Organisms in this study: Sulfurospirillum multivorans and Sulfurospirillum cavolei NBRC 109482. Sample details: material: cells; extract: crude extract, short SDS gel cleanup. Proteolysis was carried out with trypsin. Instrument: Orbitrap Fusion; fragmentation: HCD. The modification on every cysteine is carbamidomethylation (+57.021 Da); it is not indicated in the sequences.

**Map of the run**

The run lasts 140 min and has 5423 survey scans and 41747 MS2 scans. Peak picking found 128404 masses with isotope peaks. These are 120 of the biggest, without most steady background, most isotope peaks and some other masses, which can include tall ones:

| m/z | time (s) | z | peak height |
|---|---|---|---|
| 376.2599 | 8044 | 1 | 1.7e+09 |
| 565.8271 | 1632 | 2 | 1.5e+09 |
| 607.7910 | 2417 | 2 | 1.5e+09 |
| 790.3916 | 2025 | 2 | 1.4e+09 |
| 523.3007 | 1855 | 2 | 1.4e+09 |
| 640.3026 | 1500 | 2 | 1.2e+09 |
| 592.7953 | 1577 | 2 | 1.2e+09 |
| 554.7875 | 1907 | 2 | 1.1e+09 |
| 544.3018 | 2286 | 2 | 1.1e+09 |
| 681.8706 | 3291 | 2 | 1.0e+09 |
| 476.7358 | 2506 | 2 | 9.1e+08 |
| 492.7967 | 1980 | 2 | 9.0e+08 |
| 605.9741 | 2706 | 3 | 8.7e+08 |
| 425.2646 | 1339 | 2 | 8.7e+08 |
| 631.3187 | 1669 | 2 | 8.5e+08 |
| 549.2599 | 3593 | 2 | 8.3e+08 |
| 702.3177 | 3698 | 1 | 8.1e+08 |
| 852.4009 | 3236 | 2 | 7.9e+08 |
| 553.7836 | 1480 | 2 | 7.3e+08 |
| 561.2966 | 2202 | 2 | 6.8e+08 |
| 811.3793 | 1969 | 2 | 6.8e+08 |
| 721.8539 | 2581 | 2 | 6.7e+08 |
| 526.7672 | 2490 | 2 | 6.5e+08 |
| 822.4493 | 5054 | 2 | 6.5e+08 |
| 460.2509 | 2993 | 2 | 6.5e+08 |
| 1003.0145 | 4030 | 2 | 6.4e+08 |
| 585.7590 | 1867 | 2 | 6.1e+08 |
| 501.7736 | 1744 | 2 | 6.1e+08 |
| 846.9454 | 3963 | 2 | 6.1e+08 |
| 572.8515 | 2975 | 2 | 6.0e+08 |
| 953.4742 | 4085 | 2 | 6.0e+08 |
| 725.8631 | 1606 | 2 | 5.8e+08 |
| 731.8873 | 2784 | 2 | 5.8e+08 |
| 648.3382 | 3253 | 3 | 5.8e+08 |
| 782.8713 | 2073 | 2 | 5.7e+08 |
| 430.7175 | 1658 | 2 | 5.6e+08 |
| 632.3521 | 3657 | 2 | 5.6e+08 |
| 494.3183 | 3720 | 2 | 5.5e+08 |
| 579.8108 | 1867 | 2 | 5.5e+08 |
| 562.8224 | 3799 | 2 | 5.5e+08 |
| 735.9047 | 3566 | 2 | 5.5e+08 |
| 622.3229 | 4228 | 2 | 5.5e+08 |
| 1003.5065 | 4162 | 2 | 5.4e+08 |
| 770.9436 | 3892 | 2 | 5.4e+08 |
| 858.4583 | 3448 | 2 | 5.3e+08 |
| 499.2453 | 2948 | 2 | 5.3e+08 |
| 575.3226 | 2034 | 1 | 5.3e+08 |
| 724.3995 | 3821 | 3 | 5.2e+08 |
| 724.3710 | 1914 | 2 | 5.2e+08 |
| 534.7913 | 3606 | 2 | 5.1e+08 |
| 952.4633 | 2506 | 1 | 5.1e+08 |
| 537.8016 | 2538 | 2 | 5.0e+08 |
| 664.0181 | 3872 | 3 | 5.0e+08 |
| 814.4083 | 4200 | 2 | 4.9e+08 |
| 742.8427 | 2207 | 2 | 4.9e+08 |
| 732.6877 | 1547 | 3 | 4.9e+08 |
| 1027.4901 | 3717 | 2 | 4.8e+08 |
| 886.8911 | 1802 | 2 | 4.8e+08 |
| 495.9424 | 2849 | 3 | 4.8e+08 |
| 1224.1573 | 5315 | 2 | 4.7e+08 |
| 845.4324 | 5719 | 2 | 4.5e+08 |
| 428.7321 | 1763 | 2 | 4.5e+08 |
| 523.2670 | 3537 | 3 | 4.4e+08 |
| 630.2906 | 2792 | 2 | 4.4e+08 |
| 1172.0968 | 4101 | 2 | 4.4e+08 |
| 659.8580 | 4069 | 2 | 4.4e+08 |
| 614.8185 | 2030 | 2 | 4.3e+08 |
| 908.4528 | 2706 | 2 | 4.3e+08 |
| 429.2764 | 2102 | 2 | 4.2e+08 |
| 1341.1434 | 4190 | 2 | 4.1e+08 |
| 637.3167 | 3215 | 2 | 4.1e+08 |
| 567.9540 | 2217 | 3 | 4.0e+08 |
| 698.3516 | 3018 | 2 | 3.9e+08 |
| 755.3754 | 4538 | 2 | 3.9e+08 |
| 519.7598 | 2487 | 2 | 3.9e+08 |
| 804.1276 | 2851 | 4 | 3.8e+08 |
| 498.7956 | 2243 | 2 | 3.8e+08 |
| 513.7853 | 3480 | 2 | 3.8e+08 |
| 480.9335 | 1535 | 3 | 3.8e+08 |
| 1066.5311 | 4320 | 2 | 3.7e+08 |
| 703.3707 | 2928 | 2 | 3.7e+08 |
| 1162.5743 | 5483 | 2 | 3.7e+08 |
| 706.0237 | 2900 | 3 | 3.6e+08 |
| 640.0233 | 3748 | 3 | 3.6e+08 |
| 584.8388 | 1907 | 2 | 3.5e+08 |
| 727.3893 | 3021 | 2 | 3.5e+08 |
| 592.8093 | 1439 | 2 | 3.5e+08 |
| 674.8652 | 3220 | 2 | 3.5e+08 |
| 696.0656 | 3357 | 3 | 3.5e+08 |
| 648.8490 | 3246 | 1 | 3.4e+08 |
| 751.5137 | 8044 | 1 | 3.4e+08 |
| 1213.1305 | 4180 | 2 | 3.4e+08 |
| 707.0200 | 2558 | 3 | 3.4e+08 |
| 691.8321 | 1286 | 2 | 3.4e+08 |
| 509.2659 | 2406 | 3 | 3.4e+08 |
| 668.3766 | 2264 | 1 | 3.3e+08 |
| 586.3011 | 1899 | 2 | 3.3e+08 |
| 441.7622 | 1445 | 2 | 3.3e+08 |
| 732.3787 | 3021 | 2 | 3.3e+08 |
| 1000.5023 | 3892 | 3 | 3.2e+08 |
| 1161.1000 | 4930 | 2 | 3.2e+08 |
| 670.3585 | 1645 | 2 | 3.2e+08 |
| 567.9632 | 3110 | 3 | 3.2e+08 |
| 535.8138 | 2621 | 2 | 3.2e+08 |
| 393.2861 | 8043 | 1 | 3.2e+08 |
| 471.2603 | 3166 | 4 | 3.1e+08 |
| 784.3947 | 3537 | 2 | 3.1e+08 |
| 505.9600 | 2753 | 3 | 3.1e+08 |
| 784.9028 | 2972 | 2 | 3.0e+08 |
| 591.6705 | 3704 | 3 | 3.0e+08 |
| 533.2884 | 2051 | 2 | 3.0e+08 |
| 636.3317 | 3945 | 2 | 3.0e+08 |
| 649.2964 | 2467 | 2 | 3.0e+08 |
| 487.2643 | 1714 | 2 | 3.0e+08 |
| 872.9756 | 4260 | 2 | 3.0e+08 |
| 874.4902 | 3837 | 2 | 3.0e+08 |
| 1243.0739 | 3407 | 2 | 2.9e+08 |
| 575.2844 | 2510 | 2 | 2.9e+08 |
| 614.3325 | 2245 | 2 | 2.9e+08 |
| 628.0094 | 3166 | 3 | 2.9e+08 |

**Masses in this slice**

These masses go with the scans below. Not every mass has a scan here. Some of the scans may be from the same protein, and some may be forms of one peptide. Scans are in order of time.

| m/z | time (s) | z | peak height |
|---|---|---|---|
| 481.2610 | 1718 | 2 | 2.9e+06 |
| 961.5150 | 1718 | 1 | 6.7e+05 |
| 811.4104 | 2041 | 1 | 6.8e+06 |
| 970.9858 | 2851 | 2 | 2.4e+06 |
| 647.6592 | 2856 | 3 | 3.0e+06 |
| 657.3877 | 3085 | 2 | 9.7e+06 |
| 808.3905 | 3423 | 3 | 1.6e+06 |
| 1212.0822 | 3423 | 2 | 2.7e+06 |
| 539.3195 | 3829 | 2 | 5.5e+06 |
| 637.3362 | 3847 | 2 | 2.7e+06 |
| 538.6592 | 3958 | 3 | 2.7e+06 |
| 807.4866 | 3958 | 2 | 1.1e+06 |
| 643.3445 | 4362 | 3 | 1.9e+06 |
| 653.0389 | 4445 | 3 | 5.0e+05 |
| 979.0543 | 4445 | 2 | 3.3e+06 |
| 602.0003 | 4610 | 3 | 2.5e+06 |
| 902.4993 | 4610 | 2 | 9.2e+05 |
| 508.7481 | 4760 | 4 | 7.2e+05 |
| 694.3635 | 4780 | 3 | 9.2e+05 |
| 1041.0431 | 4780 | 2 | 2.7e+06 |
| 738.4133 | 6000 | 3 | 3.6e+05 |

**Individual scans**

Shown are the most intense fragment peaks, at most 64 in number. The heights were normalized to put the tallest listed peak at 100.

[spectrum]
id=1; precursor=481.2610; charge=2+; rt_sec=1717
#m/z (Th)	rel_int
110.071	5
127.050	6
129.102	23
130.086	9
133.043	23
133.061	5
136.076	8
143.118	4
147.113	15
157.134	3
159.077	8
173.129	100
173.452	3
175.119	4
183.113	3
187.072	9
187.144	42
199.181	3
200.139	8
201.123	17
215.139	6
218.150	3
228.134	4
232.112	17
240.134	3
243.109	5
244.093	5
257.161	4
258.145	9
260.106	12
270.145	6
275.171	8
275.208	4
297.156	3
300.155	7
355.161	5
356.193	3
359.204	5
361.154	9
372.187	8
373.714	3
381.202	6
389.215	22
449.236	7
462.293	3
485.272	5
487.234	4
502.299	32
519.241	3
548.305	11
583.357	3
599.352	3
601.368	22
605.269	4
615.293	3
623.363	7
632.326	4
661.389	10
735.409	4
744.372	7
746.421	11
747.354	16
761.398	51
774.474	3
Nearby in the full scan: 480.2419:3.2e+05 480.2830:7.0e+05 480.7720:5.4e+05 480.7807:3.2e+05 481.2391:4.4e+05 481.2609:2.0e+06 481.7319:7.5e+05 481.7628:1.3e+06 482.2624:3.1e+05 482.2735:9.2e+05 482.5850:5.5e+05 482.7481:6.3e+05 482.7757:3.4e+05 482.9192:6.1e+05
Explained peaks: a2 (173.13), y6 (761.40), y4 (502.30), imm. C(cam) (133.04), y1-H2O (129.10), y3 (389.22), y5 (601.37), b2 (201.12), internal CV-CO (232.11), y1 (147.11), internal CV (260.11), y2-NH3 (258.15), y1-NH3 (130.09), b3 (361.15), y2 (275.17), y3-NH3 (372.19), internal LN-CO (200.14), y6-NH3 (744.37), y6++ (381.20), y4-NH3 (485.27), internal NQ (243.11), internal LN (228.13), y2-H2O (257.16), internal CVLN (487.23), internal LNQ (356.19), b2-H2O (183.11)
Matches:
1. SLCVLNQK, probability 99%

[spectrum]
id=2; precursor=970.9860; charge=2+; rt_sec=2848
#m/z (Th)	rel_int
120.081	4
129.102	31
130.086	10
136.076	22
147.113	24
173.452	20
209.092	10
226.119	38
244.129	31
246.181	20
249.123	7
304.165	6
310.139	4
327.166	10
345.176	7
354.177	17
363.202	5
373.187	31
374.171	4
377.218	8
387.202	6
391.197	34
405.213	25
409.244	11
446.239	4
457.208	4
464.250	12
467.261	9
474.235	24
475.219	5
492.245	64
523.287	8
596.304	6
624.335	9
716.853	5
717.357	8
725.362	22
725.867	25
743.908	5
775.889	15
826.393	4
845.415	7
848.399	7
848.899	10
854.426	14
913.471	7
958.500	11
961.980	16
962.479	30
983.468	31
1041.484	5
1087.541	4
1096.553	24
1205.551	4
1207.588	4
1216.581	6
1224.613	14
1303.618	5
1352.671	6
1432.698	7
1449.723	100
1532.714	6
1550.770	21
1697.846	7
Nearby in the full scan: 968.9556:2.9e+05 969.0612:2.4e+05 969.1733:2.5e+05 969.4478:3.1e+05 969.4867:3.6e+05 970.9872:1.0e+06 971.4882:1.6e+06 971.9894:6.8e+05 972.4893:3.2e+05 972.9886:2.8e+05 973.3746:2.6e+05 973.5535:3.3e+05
Explained peaks: y12 (1449.72), b4 (492.25), b2-H2O (226.12), b3 (391.20), y8 (983.47), b2 (244.13), y1-H2O (129.10), b3-H2O (373.19), precursor-NH3++ (962.48), y12++ isotope (725.87), y1 (147.11), b4-H2O (474.24), y9 (1096.55), imm. Y (136.08), y12++ (725.36), y13 (1550.77), y2 (246.18), internal PQQ (354.18), precursor-H2O++ (961.98), y13++ (775.89), y10 (1224.61), y7 (854.43), a4 (464.25), b8 (958.50), y3 (409.24), b14++ isotope (848.90), y1-NH3 (130.09), internal TPQ (327.17), internal PQQI (467.26), y5 (624.34), internal KFT (377.22), b6 (717.36), y4 (523.29), y15++ (913.47), b14++ (848.40), y12-NH3 (1432.70), internal FT (249.12), y14 (1697.85), b7 (845.42), internal PQQIE (596.30), b10 (1216.58), y11 (1352.67), b13 (1532.71), a3 (363.20), b4-NH3 (475.22), y12-NH3++ (716.85), y10-NH3 (1207.59), b9 (1087.54), imm. F (120.08), b3-NH3 (374.17)
Matches:
1. DKFTPQQIEETTNYVK, probability 99%

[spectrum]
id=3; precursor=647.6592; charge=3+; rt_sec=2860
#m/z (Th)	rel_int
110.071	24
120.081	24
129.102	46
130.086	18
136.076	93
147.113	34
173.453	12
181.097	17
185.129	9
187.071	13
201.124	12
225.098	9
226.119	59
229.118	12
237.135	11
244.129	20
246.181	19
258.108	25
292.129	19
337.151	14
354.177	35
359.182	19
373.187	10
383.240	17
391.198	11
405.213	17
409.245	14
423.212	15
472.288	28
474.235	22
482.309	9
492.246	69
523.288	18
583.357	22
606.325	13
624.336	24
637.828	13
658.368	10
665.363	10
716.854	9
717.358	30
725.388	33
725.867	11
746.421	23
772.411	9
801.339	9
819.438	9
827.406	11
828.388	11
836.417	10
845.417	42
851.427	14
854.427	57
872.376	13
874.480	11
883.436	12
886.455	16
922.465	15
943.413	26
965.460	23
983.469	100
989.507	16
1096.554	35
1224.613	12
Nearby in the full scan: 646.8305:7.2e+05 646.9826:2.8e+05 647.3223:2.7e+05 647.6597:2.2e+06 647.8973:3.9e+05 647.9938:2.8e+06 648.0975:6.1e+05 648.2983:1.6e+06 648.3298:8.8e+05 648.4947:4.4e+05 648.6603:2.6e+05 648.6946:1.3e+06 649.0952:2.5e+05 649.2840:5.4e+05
The same neutral mass as scan 2, in a different charge state and at about the same time. Shared peaks include that scan's y2, y3, y4, y5, y7, y8, y9 and y10.
Explained peaks: y8 (983.47), imm. Y (136.08), b4 (492.25), b2-H2O (226.12), y7 (854.43), y1-H2O (129.10), b7 (845.42), internal PQQ (354.18), y9 (1096.55), y1 (147.11), y6 (725.39), b6 (717.36), imm. F (120.08), y5 (624.34), y8-H2O (965.46), b4-H2O (474.24), b2 (244.13), b6++ (359.18), y2 (246.18), y4 (523.29), y1-NH3 (130.09), b7++ (423.21), y3 (409.25), y5-H2O (606.33), y10 (1224.61), b7-H2O (827.41), b7-NH3 (828.39), b3 (391.20), y7-H2O (836.42), b3-H2O (373.19), y12-NH3++ (716.85)
Matches:
1. DKFTPQQIEETTNYVK, probability 99%
Looks chimeric with: AATYNNWPSLR (2+), giving y4 (472.29), y5 (658.37), y6 (772.41), y7 (886.46)

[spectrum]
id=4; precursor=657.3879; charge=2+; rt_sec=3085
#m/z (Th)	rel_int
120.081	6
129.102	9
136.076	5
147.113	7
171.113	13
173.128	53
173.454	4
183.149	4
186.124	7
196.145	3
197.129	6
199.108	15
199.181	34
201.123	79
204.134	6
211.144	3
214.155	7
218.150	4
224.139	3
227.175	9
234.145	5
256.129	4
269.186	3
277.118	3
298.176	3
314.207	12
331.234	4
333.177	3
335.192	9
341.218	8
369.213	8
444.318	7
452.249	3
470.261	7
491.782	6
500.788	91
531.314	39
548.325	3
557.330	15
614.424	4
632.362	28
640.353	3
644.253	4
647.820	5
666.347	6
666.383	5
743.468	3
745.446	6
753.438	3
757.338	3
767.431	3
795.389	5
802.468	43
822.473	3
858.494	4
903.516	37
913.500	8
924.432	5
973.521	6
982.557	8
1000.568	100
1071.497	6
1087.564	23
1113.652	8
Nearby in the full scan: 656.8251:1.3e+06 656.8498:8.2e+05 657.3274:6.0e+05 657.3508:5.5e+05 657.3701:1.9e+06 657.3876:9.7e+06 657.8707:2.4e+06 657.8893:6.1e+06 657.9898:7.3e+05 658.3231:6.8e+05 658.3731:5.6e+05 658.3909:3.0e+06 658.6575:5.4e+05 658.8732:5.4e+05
Explained peaks: y10 (1000.57), y10++ (500.79), b2 (201.12), a2 (173.13), y8 (802.47), y5 (531.31), y9 (903.52), y6 (632.36), internal PT (199.11), y11++ (557.33), internal GI (171.11), b3 (314.21), y1-H2O (129.10), y3 (335.19), y11 (1113.65), internal LPTG (369.21), y10-H2O (982.56), y1 (147.11), internal PTGIT (470.26), y7 (745.45), y10-H2O++ (491.78), internal PV (197.13), y2 (234.15), internal PTG (256.13), internal LP-CO (183.15), internal LP (211.14), y11-H2O++ (548.33), internal TPV (298.18)
Matches:
1. SILPTGITPVTSK, probability 99%
Looks chimeric with: LINDDEAVLLAK (2+), giving y2 (218.15), b2 (227.18), y3 (331.23), b3 (341.22), y4 (444.32), y6 (614.42), y7 (743.47), y8 (858.49), y9 (973.52), y10 (1087.56)

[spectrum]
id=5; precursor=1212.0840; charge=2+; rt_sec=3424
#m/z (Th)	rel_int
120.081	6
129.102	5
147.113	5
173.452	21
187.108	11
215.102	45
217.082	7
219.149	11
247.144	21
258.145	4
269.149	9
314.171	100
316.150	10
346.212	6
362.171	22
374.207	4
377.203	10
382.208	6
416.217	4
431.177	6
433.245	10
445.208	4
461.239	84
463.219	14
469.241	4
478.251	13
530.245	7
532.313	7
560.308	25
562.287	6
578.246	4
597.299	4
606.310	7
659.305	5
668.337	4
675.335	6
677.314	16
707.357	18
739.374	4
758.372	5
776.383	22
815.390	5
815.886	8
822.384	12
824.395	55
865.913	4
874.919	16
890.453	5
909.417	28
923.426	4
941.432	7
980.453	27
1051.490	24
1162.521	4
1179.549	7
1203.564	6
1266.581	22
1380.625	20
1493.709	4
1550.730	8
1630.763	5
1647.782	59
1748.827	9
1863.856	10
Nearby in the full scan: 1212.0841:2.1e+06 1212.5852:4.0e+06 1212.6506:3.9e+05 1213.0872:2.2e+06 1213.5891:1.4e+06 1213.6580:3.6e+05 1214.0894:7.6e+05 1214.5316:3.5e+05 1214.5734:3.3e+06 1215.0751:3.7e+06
Explained peaks: b3 (314.17), b4 (461.24), y16 (1647.78), y16++ (824.40), b2 (215.10), y8 (909.42), y9 (980.45), b5 (560.31), y10 (1051.49), y12 (1266.58), b7 (776.38), internal FVD (362.17), internal VF (247.14), y13 (1380.63), y6 (707.36), y17++ (874.92), internal FVDT (463.22), y4 (478.25), y7 (822.38), a2 (187.11), internal VF-CO (219.15), y18 (1863.86), internal VDT (316.15), y3 (377.20), a4 (433.25), y17 (1748.83), y15 (1550.73), y16-NH3++ (815.89), a5 (532.31), y11 (1179.55), y5 (606.31), internal DT (217.08), imm. F (120.08), b6 (675.34), internal VVF (346.21), internal PGLN (382.21), precursor-NH3++ (1203.56), y16-H2O++ (815.39), b7-H2O (758.37), y16-NH3 (1630.76), y1-H2O (129.10), y1 (147.11), internal PGLNSQ (597.30), y11-NH3 (1162.52), internal PGLNS (469.24), y18-H2O++ (923.43), y14 (1493.71), y2-H2O (258.15), y17-H2O++ (865.91)
Matches:
1. DVVFVDTPGLNSQAASDTQTTEK, probability 99%

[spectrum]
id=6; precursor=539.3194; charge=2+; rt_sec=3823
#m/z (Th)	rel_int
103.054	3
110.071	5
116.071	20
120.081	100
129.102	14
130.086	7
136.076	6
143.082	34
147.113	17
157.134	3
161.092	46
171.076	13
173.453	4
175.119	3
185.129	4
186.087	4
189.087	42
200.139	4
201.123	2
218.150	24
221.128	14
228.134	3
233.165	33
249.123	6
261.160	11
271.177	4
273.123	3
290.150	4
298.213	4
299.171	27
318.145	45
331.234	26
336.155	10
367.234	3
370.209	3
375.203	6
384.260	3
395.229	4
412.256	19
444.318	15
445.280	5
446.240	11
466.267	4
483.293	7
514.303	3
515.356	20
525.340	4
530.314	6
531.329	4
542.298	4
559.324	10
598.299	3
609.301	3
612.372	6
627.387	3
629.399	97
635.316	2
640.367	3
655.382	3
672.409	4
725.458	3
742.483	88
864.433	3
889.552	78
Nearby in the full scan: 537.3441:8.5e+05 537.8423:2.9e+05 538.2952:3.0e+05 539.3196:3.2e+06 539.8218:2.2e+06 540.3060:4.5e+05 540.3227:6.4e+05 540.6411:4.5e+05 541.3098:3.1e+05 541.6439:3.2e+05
Explained peaks: imm. F (120.08), y6 (629.40), y7 (742.48), y8 (889.55), a2 (161.09), b3-H2O (318.15), b2 (189.09), internal FL-CO (233.17), internal LNA (299.17), y3 (331.23), y2 (218.15), y5 (515.36), internal LNAL (412.26), y1 (147.11), y4 (444.32), y1-H2O (129.10), internal TF-CO (221.13), b2-H2O (171.08), internal FL (261.16), internal FLNA (446.24), b3 (336.16), y1-NH3 (130.09), precursor-H2O++ (530.31), y6-NH3 (612.37), internal FLN (375.20), internal TF (249.12), y8++ (445.28), internal ALL (298.21), internal NA (186.09), internal AL (185.13), y2-H2O (200.14), internal LN (228.13), internal AL-CO (157.13), y7-NH3 (725.46), y2-NH3 (201.12)
Matches:
1. STFLNALLAK, probability 99%

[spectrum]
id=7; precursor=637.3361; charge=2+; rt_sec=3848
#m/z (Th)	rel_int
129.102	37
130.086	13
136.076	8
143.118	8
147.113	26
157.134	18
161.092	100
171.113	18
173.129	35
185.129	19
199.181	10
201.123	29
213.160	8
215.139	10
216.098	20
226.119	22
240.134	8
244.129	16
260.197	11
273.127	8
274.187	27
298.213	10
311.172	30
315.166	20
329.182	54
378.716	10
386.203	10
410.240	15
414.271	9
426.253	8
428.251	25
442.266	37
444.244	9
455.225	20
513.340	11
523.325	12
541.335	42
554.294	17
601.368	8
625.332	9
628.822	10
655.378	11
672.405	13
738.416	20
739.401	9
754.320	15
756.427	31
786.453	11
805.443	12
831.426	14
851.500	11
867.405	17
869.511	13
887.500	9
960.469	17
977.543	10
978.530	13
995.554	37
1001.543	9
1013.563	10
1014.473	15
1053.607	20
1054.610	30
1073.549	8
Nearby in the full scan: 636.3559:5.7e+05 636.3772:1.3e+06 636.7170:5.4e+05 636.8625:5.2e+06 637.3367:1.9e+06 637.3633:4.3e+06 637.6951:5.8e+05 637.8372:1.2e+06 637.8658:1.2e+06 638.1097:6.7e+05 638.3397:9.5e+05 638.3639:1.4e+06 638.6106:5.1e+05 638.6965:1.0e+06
Explained peaks: y1-H2O (129.10), a2 (173.13), b2 (201.12), y1 (147.11), y8 (960.47), y7 (831.43), y1-NH3 (130.09), precursor-NH3++ (628.82), y9 (1073.55), imm. Y (136.08)
Matches:
1. SLIESFVTSYK, probability 90%
Looks chimeric with: LSQLVNTLGSVAA (2+), giving y2 (161.09), b3 (329.18), b4 (442.27), b5 (541.34), b6 (655.38), b7 (756.43), b8 (869.51), b10 (1013.56)

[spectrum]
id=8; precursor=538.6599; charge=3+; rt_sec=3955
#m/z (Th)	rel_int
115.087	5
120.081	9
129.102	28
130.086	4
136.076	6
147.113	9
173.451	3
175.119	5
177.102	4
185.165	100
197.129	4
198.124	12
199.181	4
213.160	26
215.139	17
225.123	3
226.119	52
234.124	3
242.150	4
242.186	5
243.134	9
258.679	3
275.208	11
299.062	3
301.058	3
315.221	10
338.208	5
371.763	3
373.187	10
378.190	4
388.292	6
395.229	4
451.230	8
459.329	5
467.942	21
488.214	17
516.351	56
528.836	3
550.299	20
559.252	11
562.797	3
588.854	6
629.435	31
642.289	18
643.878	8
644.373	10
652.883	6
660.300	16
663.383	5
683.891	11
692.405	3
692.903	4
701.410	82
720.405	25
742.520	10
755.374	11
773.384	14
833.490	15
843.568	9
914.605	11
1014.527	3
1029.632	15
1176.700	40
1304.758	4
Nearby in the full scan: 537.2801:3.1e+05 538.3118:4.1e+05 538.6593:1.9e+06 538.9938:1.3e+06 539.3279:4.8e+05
Explained peaks: a2 (185.17), y13++ (701.41), y5 (516.35), internal PQ (226.12), y11 (1176.70), y6 (629.44), y1-H2O (129.10), b2 (213.16), y13+++ (467.94), internal PQFD (488.21), internal TL (215.14), internal PQFDAT (660.30), y10 (1029.63), internal PQ-CO (198.12), y9 (914.61), y2 (275.21), internal PQFDA (559.25), internal PQF (373.19), y12-NH3++ (644.37), y7 (742.52), y6++ (315.22), y8 (843.57), imm. F (120.08), y1 (147.11), y12-H2O++ (643.88), y11++ (588.85), y3 (388.29), y12++ (652.88), internal LK (242.19), y4 (459.33), internal TL-H2O (197.13), internal LGA (242.15), y12 (1304.76), y1-NH3 (130.09), y13-H2O++ isotope (692.90), y13-H2O++ (692.41), y7++ (371.76), y5++ (258.68)
Matches:
1. VIPQFDATLLGALKK, probability 99%

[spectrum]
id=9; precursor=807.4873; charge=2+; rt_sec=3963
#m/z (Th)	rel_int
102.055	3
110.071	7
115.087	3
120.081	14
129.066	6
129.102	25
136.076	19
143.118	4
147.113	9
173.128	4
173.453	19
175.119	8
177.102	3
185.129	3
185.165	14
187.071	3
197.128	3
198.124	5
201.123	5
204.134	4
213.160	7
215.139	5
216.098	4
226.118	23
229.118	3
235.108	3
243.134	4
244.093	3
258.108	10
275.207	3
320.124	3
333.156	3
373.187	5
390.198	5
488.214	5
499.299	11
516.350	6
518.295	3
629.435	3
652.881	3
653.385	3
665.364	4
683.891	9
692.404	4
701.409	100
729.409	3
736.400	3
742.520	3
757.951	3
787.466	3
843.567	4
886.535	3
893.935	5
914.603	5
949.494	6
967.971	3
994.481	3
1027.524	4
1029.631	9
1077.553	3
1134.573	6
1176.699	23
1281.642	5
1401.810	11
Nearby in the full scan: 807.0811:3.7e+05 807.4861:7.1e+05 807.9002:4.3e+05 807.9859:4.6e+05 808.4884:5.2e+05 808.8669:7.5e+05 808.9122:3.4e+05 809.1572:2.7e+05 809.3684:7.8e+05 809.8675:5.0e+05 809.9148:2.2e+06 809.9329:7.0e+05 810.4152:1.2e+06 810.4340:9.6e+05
Same neutral mass as scan 8, in a different charge state and at about the same time. The peaks in common include that scan's y6, y7, y8, y9, y10, y11, y12++ and y13++.
Explained peaks: y13++ (701.41), y1-H2O (129.10), internal PQ (226.12), y11 (1176.70), imm. F (120.08), a2 (185.17), y13 (1401.81), y10 (1029.63), y1 (147.11), b2 (213.16), internal GA (129.07), y5 (516.35), internal PQF (373.19), y9 (914.60), internal PQ-CO (198.12), internal PQFD (488.21), internal TL (215.14), y8 (843.57), y13-H2O++ (692.40), internal DA (187.07), y6 (629.44), y2 (275.21), y7 (742.52), internal TL-H2O (197.13), internal AL (185.13), y12++ isotope (653.39), y12++ (652.88), y14++ (757.95)
Matches:
1. VIPQFDATLLGALKK, probability 99%

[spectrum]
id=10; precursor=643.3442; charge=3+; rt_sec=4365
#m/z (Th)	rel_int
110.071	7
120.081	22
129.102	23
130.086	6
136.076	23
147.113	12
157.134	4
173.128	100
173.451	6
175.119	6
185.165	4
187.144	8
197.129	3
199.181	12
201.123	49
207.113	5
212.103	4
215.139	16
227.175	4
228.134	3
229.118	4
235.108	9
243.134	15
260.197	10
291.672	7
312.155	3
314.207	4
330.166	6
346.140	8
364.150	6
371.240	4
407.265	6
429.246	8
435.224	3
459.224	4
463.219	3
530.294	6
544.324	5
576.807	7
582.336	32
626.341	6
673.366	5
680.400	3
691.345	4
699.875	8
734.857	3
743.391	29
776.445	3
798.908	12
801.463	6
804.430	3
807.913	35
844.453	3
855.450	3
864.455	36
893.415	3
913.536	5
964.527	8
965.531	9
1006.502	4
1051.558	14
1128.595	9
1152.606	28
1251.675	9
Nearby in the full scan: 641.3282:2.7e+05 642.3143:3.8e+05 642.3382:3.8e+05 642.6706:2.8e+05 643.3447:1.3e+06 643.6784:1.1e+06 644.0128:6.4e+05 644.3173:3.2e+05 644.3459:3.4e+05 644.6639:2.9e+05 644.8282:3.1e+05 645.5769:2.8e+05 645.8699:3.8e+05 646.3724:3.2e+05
Explained peaks: a2 (173.13), b2 (201.12), y14++ (864.46), y13++ (807.91), y12++ (743.39), y9 (1152.61), y1-H2O (129.10), imm. Y (136.08), imm. F (120.08), internal IE-CO (215.14), internal IE (243.13), y8 (1051.56), y1 (147.11), internal LI-CO (199.18), y13-H2O++ (798.91), y2 (260.20), y7 isotope (965.53), y10 (1251.68), internal SF (235.11), y7 (964.53), y11++ (699.88), internal ESF-H2O (346.14), imm. H (110.07), y9++ (576.81), y6 (801.46), y3 (407.27), internal IES (330.17), y10++ (626.34), internal ESF (364.15), y1-NH3 (130.09), internal SF-CO (207.11), y5 (673.37), y4 (544.32), internal LI (227.18), b3 (314.21), internal SFVT (435.22), internal ESFV (463.22), internal IES-H2O (312.16), y14-H2O++ (855.45)
Matches:
1. SLIESFVTSYKEHFLK, probability 99%

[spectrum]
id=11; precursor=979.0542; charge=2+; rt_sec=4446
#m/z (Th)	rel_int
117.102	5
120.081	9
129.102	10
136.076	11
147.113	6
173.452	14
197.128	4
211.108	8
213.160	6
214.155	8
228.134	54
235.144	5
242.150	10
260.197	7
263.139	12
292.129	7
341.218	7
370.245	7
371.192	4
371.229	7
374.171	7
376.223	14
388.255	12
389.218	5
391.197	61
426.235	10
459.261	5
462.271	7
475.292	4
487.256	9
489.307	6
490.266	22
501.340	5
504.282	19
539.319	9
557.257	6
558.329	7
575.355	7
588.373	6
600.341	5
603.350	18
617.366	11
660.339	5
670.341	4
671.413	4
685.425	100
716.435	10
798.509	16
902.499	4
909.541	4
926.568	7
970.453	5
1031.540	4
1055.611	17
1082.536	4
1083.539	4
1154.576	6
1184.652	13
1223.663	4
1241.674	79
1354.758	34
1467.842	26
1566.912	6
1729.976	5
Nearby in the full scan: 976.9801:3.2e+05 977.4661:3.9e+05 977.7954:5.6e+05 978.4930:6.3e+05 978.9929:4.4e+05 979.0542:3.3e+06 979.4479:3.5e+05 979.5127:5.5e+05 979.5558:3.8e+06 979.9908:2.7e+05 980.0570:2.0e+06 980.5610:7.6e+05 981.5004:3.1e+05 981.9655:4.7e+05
Explained peaks: y6 (685.43), y11 (1241.67), b3 (391.20), b2 (228.13), y12 (1354.76), y13 (1467.84), b4 (490.27), internal QYVL (504.28), b5 (603.35), y9 (1055.61), y7 (798.51), internal YVL (376.22), y10 (1184.65), y3 (388.26), internal YV (263.14), imm. Y (136.08), internal QL (242.15), b6 (716.44), y1-H2O (129.10), internal QLPS (426.24), internal PSIQL (539.32), b2-NH3 (211.11), internal QL-CO (214.16), a4 (462.27), y8 (926.57), b3-NH3 (374.17), y2 (260.20), y3-NH3 (371.23), internal QY (292.13), y3-H2O (370.25), a5 (575.36), y1 (147.11), y5 (588.37), y14 (1566.91), internal YVLL (489.31), internal VL (213.16), internal YV-CO (235.14), y4 (501.34), y15 (1729.98), b9 (1031.54), y8-NH3 (909.54), y11-H2O (1223.66), internal EQL (371.19), b8 (902.50)
Matches:
1. VQYVLLGEEQLPSIQLK, probability 99%

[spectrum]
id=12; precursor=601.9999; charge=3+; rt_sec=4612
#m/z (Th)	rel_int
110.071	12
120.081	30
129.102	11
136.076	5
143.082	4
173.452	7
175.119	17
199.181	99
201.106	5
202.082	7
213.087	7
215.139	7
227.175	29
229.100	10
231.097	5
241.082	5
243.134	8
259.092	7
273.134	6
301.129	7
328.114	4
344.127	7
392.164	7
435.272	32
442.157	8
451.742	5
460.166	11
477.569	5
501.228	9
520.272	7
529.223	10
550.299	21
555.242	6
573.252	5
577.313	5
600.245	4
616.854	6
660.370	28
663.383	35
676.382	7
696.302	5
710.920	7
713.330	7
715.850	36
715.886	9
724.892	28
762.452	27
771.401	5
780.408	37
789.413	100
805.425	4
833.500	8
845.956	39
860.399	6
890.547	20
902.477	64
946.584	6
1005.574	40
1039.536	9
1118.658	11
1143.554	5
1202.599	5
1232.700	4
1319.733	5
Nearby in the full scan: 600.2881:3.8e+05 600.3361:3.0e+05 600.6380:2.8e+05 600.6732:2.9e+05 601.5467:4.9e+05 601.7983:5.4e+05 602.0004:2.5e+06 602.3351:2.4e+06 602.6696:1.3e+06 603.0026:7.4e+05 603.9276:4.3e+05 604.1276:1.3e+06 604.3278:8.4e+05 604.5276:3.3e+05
Explained peaks: y13++ (789.41), a2 (199.18), y8 (1005.57), y14++ (845.96), y13-H2O++ (780.41), y5 (663.38), y3 (435.27), imm. F (120.08), b2 (227.18), y12++ (724.89), y11++ (660.37), y6 (762.45), y4 (550.30), y7 (890.55), y1 (175.12), internal EESN (460.17), y9 (1118.66), y12-H2O++ (715.89), internal LE (243.13), internal EE (259.09), internal SN (202.08), internal LE-CO (215.14), y10++ (616.85), internal EE-CO (231.10), y11 (1319.73), internal EE-H2O (241.08), y10 (1232.70)
Matches:
1. LLEESNIDKVLDFIR, probability 99%
Looks chimeric with: AANPDMLFLPMYHPEVSMIAR (4+), giving b2 (143.08), y5 (577.31), b6 (600.25), y6 (676.38), b7 (713.33), y7 (805.43), b8 (860.40), y8 (902.48), y9 (1039.54), y10 (1202.60)

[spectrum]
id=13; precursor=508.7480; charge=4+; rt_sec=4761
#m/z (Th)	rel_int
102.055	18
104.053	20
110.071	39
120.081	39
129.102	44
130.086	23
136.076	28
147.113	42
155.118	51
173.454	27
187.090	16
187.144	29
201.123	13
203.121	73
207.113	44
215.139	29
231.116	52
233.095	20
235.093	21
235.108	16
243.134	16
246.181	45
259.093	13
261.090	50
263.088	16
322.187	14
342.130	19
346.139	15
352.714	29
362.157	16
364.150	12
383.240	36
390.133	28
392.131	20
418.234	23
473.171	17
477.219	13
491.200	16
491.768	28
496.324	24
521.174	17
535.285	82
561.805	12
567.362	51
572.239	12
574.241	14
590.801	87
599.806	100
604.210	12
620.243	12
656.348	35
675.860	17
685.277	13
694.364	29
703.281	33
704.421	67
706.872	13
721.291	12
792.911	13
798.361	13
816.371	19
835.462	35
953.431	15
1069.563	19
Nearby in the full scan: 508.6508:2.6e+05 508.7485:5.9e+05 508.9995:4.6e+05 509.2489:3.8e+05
Explained peaks: y10++ (599.81), y10-H2O++ (590.80), y9++ (535.29), a2 (203.12), y6 (704.42), b2 (231.12), y5 (567.36), internal ME (261.09), y2 (246.18), y1-H2O (129.10), internal SF-CO (207.11), y1 (147.11), imm. H (110.07), imm. F (120.08), y3 (383.24), y7 (835.46), y11++ (656.35), b6-H2O (703.28), internal TL (215.14), y6++ (352.71), internal TL-CO (187.14), internal MEE (390.13), y8++ (491.77), y4 (496.32), y7++ (418.23), y1-NH3 (130.09), internal MM-CO (235.09), internal ME-CO (233.10), imm. M (104.05), internal MME (392.13), y9 (1069.56), b7-H2O (816.37), imm. E (102.06), internal MMEE (521.17), internal MM (263.09), b3 (362.16), b4 (491.20), internal SF (235.11), internal LE (243.13), internal ESF-H2O (346.14), internal HAL (322.19), y12++ (706.87), internal EE (259.09), internal ESF (364.15), b6 (721.29), b5 (620.24)
Matches:
1. VMMEETLESFMHALHVK, probability 99%

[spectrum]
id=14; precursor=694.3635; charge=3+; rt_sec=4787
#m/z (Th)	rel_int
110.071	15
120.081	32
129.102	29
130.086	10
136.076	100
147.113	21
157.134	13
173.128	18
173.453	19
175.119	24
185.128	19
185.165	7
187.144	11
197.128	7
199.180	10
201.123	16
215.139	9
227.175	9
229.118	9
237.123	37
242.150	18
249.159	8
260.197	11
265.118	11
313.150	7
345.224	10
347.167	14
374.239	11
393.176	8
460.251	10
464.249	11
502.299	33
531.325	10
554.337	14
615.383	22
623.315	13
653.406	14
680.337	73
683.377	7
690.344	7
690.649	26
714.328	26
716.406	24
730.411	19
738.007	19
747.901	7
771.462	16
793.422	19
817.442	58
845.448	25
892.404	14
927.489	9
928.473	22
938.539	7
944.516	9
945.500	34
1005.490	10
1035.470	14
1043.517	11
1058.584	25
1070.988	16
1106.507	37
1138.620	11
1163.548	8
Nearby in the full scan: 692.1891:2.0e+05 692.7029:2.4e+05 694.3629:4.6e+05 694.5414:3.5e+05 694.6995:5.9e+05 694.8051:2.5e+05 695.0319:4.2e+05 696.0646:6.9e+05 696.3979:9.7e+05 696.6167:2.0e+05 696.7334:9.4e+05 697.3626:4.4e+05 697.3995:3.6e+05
Explained peaks: imm. Y (136.08), y8 (817.44), a2 (237.12), y9 (945.50), y5 (502.30), y1-H2O (129.10), y10 (1058.58), y9-NH3 (928.47), y6 (615.38), y1 (147.11), y7 (730.41), internal LGA (242.15), b8-H2O (892.40), y2 (260.20), y9-H2O++ (464.25), b2 (265.12), y3 (374.24), y1-NH3 (130.09), b9-H2O (1005.49), y9-H2O (927.49), b3 (393.18), b6-H2O (690.34)
Matches:
1. TYQTTLDSILQSDLGANLK, probability 99%

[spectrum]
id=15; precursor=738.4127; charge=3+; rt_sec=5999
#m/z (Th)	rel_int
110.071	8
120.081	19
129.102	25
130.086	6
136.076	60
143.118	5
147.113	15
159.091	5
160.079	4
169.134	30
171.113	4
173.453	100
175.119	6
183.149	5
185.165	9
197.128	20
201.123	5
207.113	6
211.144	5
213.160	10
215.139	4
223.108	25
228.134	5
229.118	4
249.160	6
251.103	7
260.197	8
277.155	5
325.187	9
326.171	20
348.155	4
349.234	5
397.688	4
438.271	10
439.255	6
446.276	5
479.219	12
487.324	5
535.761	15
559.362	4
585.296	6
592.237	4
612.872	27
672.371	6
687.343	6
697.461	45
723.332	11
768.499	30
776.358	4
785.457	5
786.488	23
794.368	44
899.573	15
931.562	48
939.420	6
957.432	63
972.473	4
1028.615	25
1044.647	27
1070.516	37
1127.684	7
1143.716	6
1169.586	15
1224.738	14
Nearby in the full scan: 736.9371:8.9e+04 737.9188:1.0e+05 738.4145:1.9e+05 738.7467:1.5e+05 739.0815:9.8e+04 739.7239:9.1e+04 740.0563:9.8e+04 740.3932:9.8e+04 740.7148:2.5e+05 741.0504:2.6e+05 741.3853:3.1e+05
Explained peaks: b8 (957.43), imm. Y (136.08), y8 (931.56), y6 (697.46), b7 (794.37), b9 (1070.52), y7 (768.50), y9 (1044.65), y1-H2O (129.10), y1 (147.11), b9++ (535.76), b10 (1169.59), b8++ (479.22), b6 (723.33), internal LV (213.16), internal PLNI (438.27), internal PLN (325.19), internal LV-CO (185.17), y2 (260.20), imm. H (110.07), b10++ (585.30), b8-H2O (939.42), y10 (1143.72), internal YL-CO (249.16), y1-NH3 (130.09), internal PL (211.14), internal YL (277.16), y4 (487.32), internal LN (228.13), y6++ (349.23), internal PL-CO (183.15), internal VE-CO (201.12), internal VE (229.12), b5-H2O (592.24), b7++ (397.69), b7-H2O (776.36)
Matches:
1. EHVEDIAYLVLYAPLNILK, probability 98%

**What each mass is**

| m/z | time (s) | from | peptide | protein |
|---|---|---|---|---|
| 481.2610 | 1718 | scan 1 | SLCVLNQK | Dynamin-like domain-containing protein (A0AA86AJT5) |
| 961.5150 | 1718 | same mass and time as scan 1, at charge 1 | SLCVLNQK | Dynamin-like domain-containing protein (A0AA86AJT5) |
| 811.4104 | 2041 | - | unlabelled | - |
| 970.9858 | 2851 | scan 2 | DKFTPQQIEETTNYVK | Dynamin-like domain-containing protein (A0AA86AJT5) |
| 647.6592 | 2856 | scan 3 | DKFTPQQIEETTNYVK | Dynamin-like domain-containing protein (A0AA86AJT5) |
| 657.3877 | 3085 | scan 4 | SILPTGITPVTSK | Dynamin-like domain-containing protein (A0AA86AJT5) |
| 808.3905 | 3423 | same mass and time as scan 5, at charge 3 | DVVFVDTPGLNSQAASDTQTTEK | Dynamin-like domain-containing protein (A0AA86AJT5) |
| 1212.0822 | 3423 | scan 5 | DVVFVDTPGLNSQAASDTQTTEK | Dynamin-like domain-containing protein (A0AA86AJT5) |
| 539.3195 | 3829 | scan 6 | STFLNALLAK | Dynamin-like domain-containing protein (A0AA86AJT5) |
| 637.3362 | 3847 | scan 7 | SLIESFVTSYK | Dynamin-like domain-containing protein (A0AA86AJT5) |
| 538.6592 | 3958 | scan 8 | VIPQFDATLLGALKK | Dynamin-like domain-containing protein (A0AA86AJT5) |
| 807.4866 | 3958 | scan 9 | VIPQFDATLLGALKK | Dynamin-like domain-containing protein (A0AA86AJT5) |
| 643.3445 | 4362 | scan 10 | SLIESFVTSYKEHFLK | Dynamin-like domain-containing protein (A0AA86AJT5) |
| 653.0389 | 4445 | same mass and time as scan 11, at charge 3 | VQYVLLGEEQLPSIQLK | Dynamin-like domain-containing protein (A0AA86AJT5) |
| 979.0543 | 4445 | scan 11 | VQYVLLGEEQLPSIQLK | Dynamin-like domain-containing protein (A0AA86AJT5) |
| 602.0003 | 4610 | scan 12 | LLEESNIDKVLDFIR | Dynamin-like domain-containing protein (A0AA86AJT5) |
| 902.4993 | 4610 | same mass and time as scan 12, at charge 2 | LLEESNIDKVLDFIR | Dynamin-like domain-containing protein (A0AA86AJT5) |
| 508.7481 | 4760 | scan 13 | VMMEETLESFMHALHVK | Dynamin-like domain-containing protein (A0AA86AJT5) |
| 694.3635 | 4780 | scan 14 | TYQTTLDSILQSDLGANLK | Dynamin-like domain-containing protein (A0AA86AJT5) |
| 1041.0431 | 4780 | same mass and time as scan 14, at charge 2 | TYQTTLDSILQSDLGANLK | Dynamin-like domain-containing protein (A0AA86AJT5) |
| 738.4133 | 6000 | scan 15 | EHVEDIAYLVLYAPLNILK | Dynamin-like domain-containing protein (A0AA86AJT5) |

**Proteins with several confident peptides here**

- Scans 1, 2, 3, 4, 5, 6, 7, 8, 9, 10, 11, 12, 13, 14 and 15: 13 peptides of Dynamin-like domain-containing protein (SMUL_0554, A0AA86AJT5). These scans cover residues 2-49, 76-98, 135-176, 213-236, 264-280 and 299-332 of its 674 residues.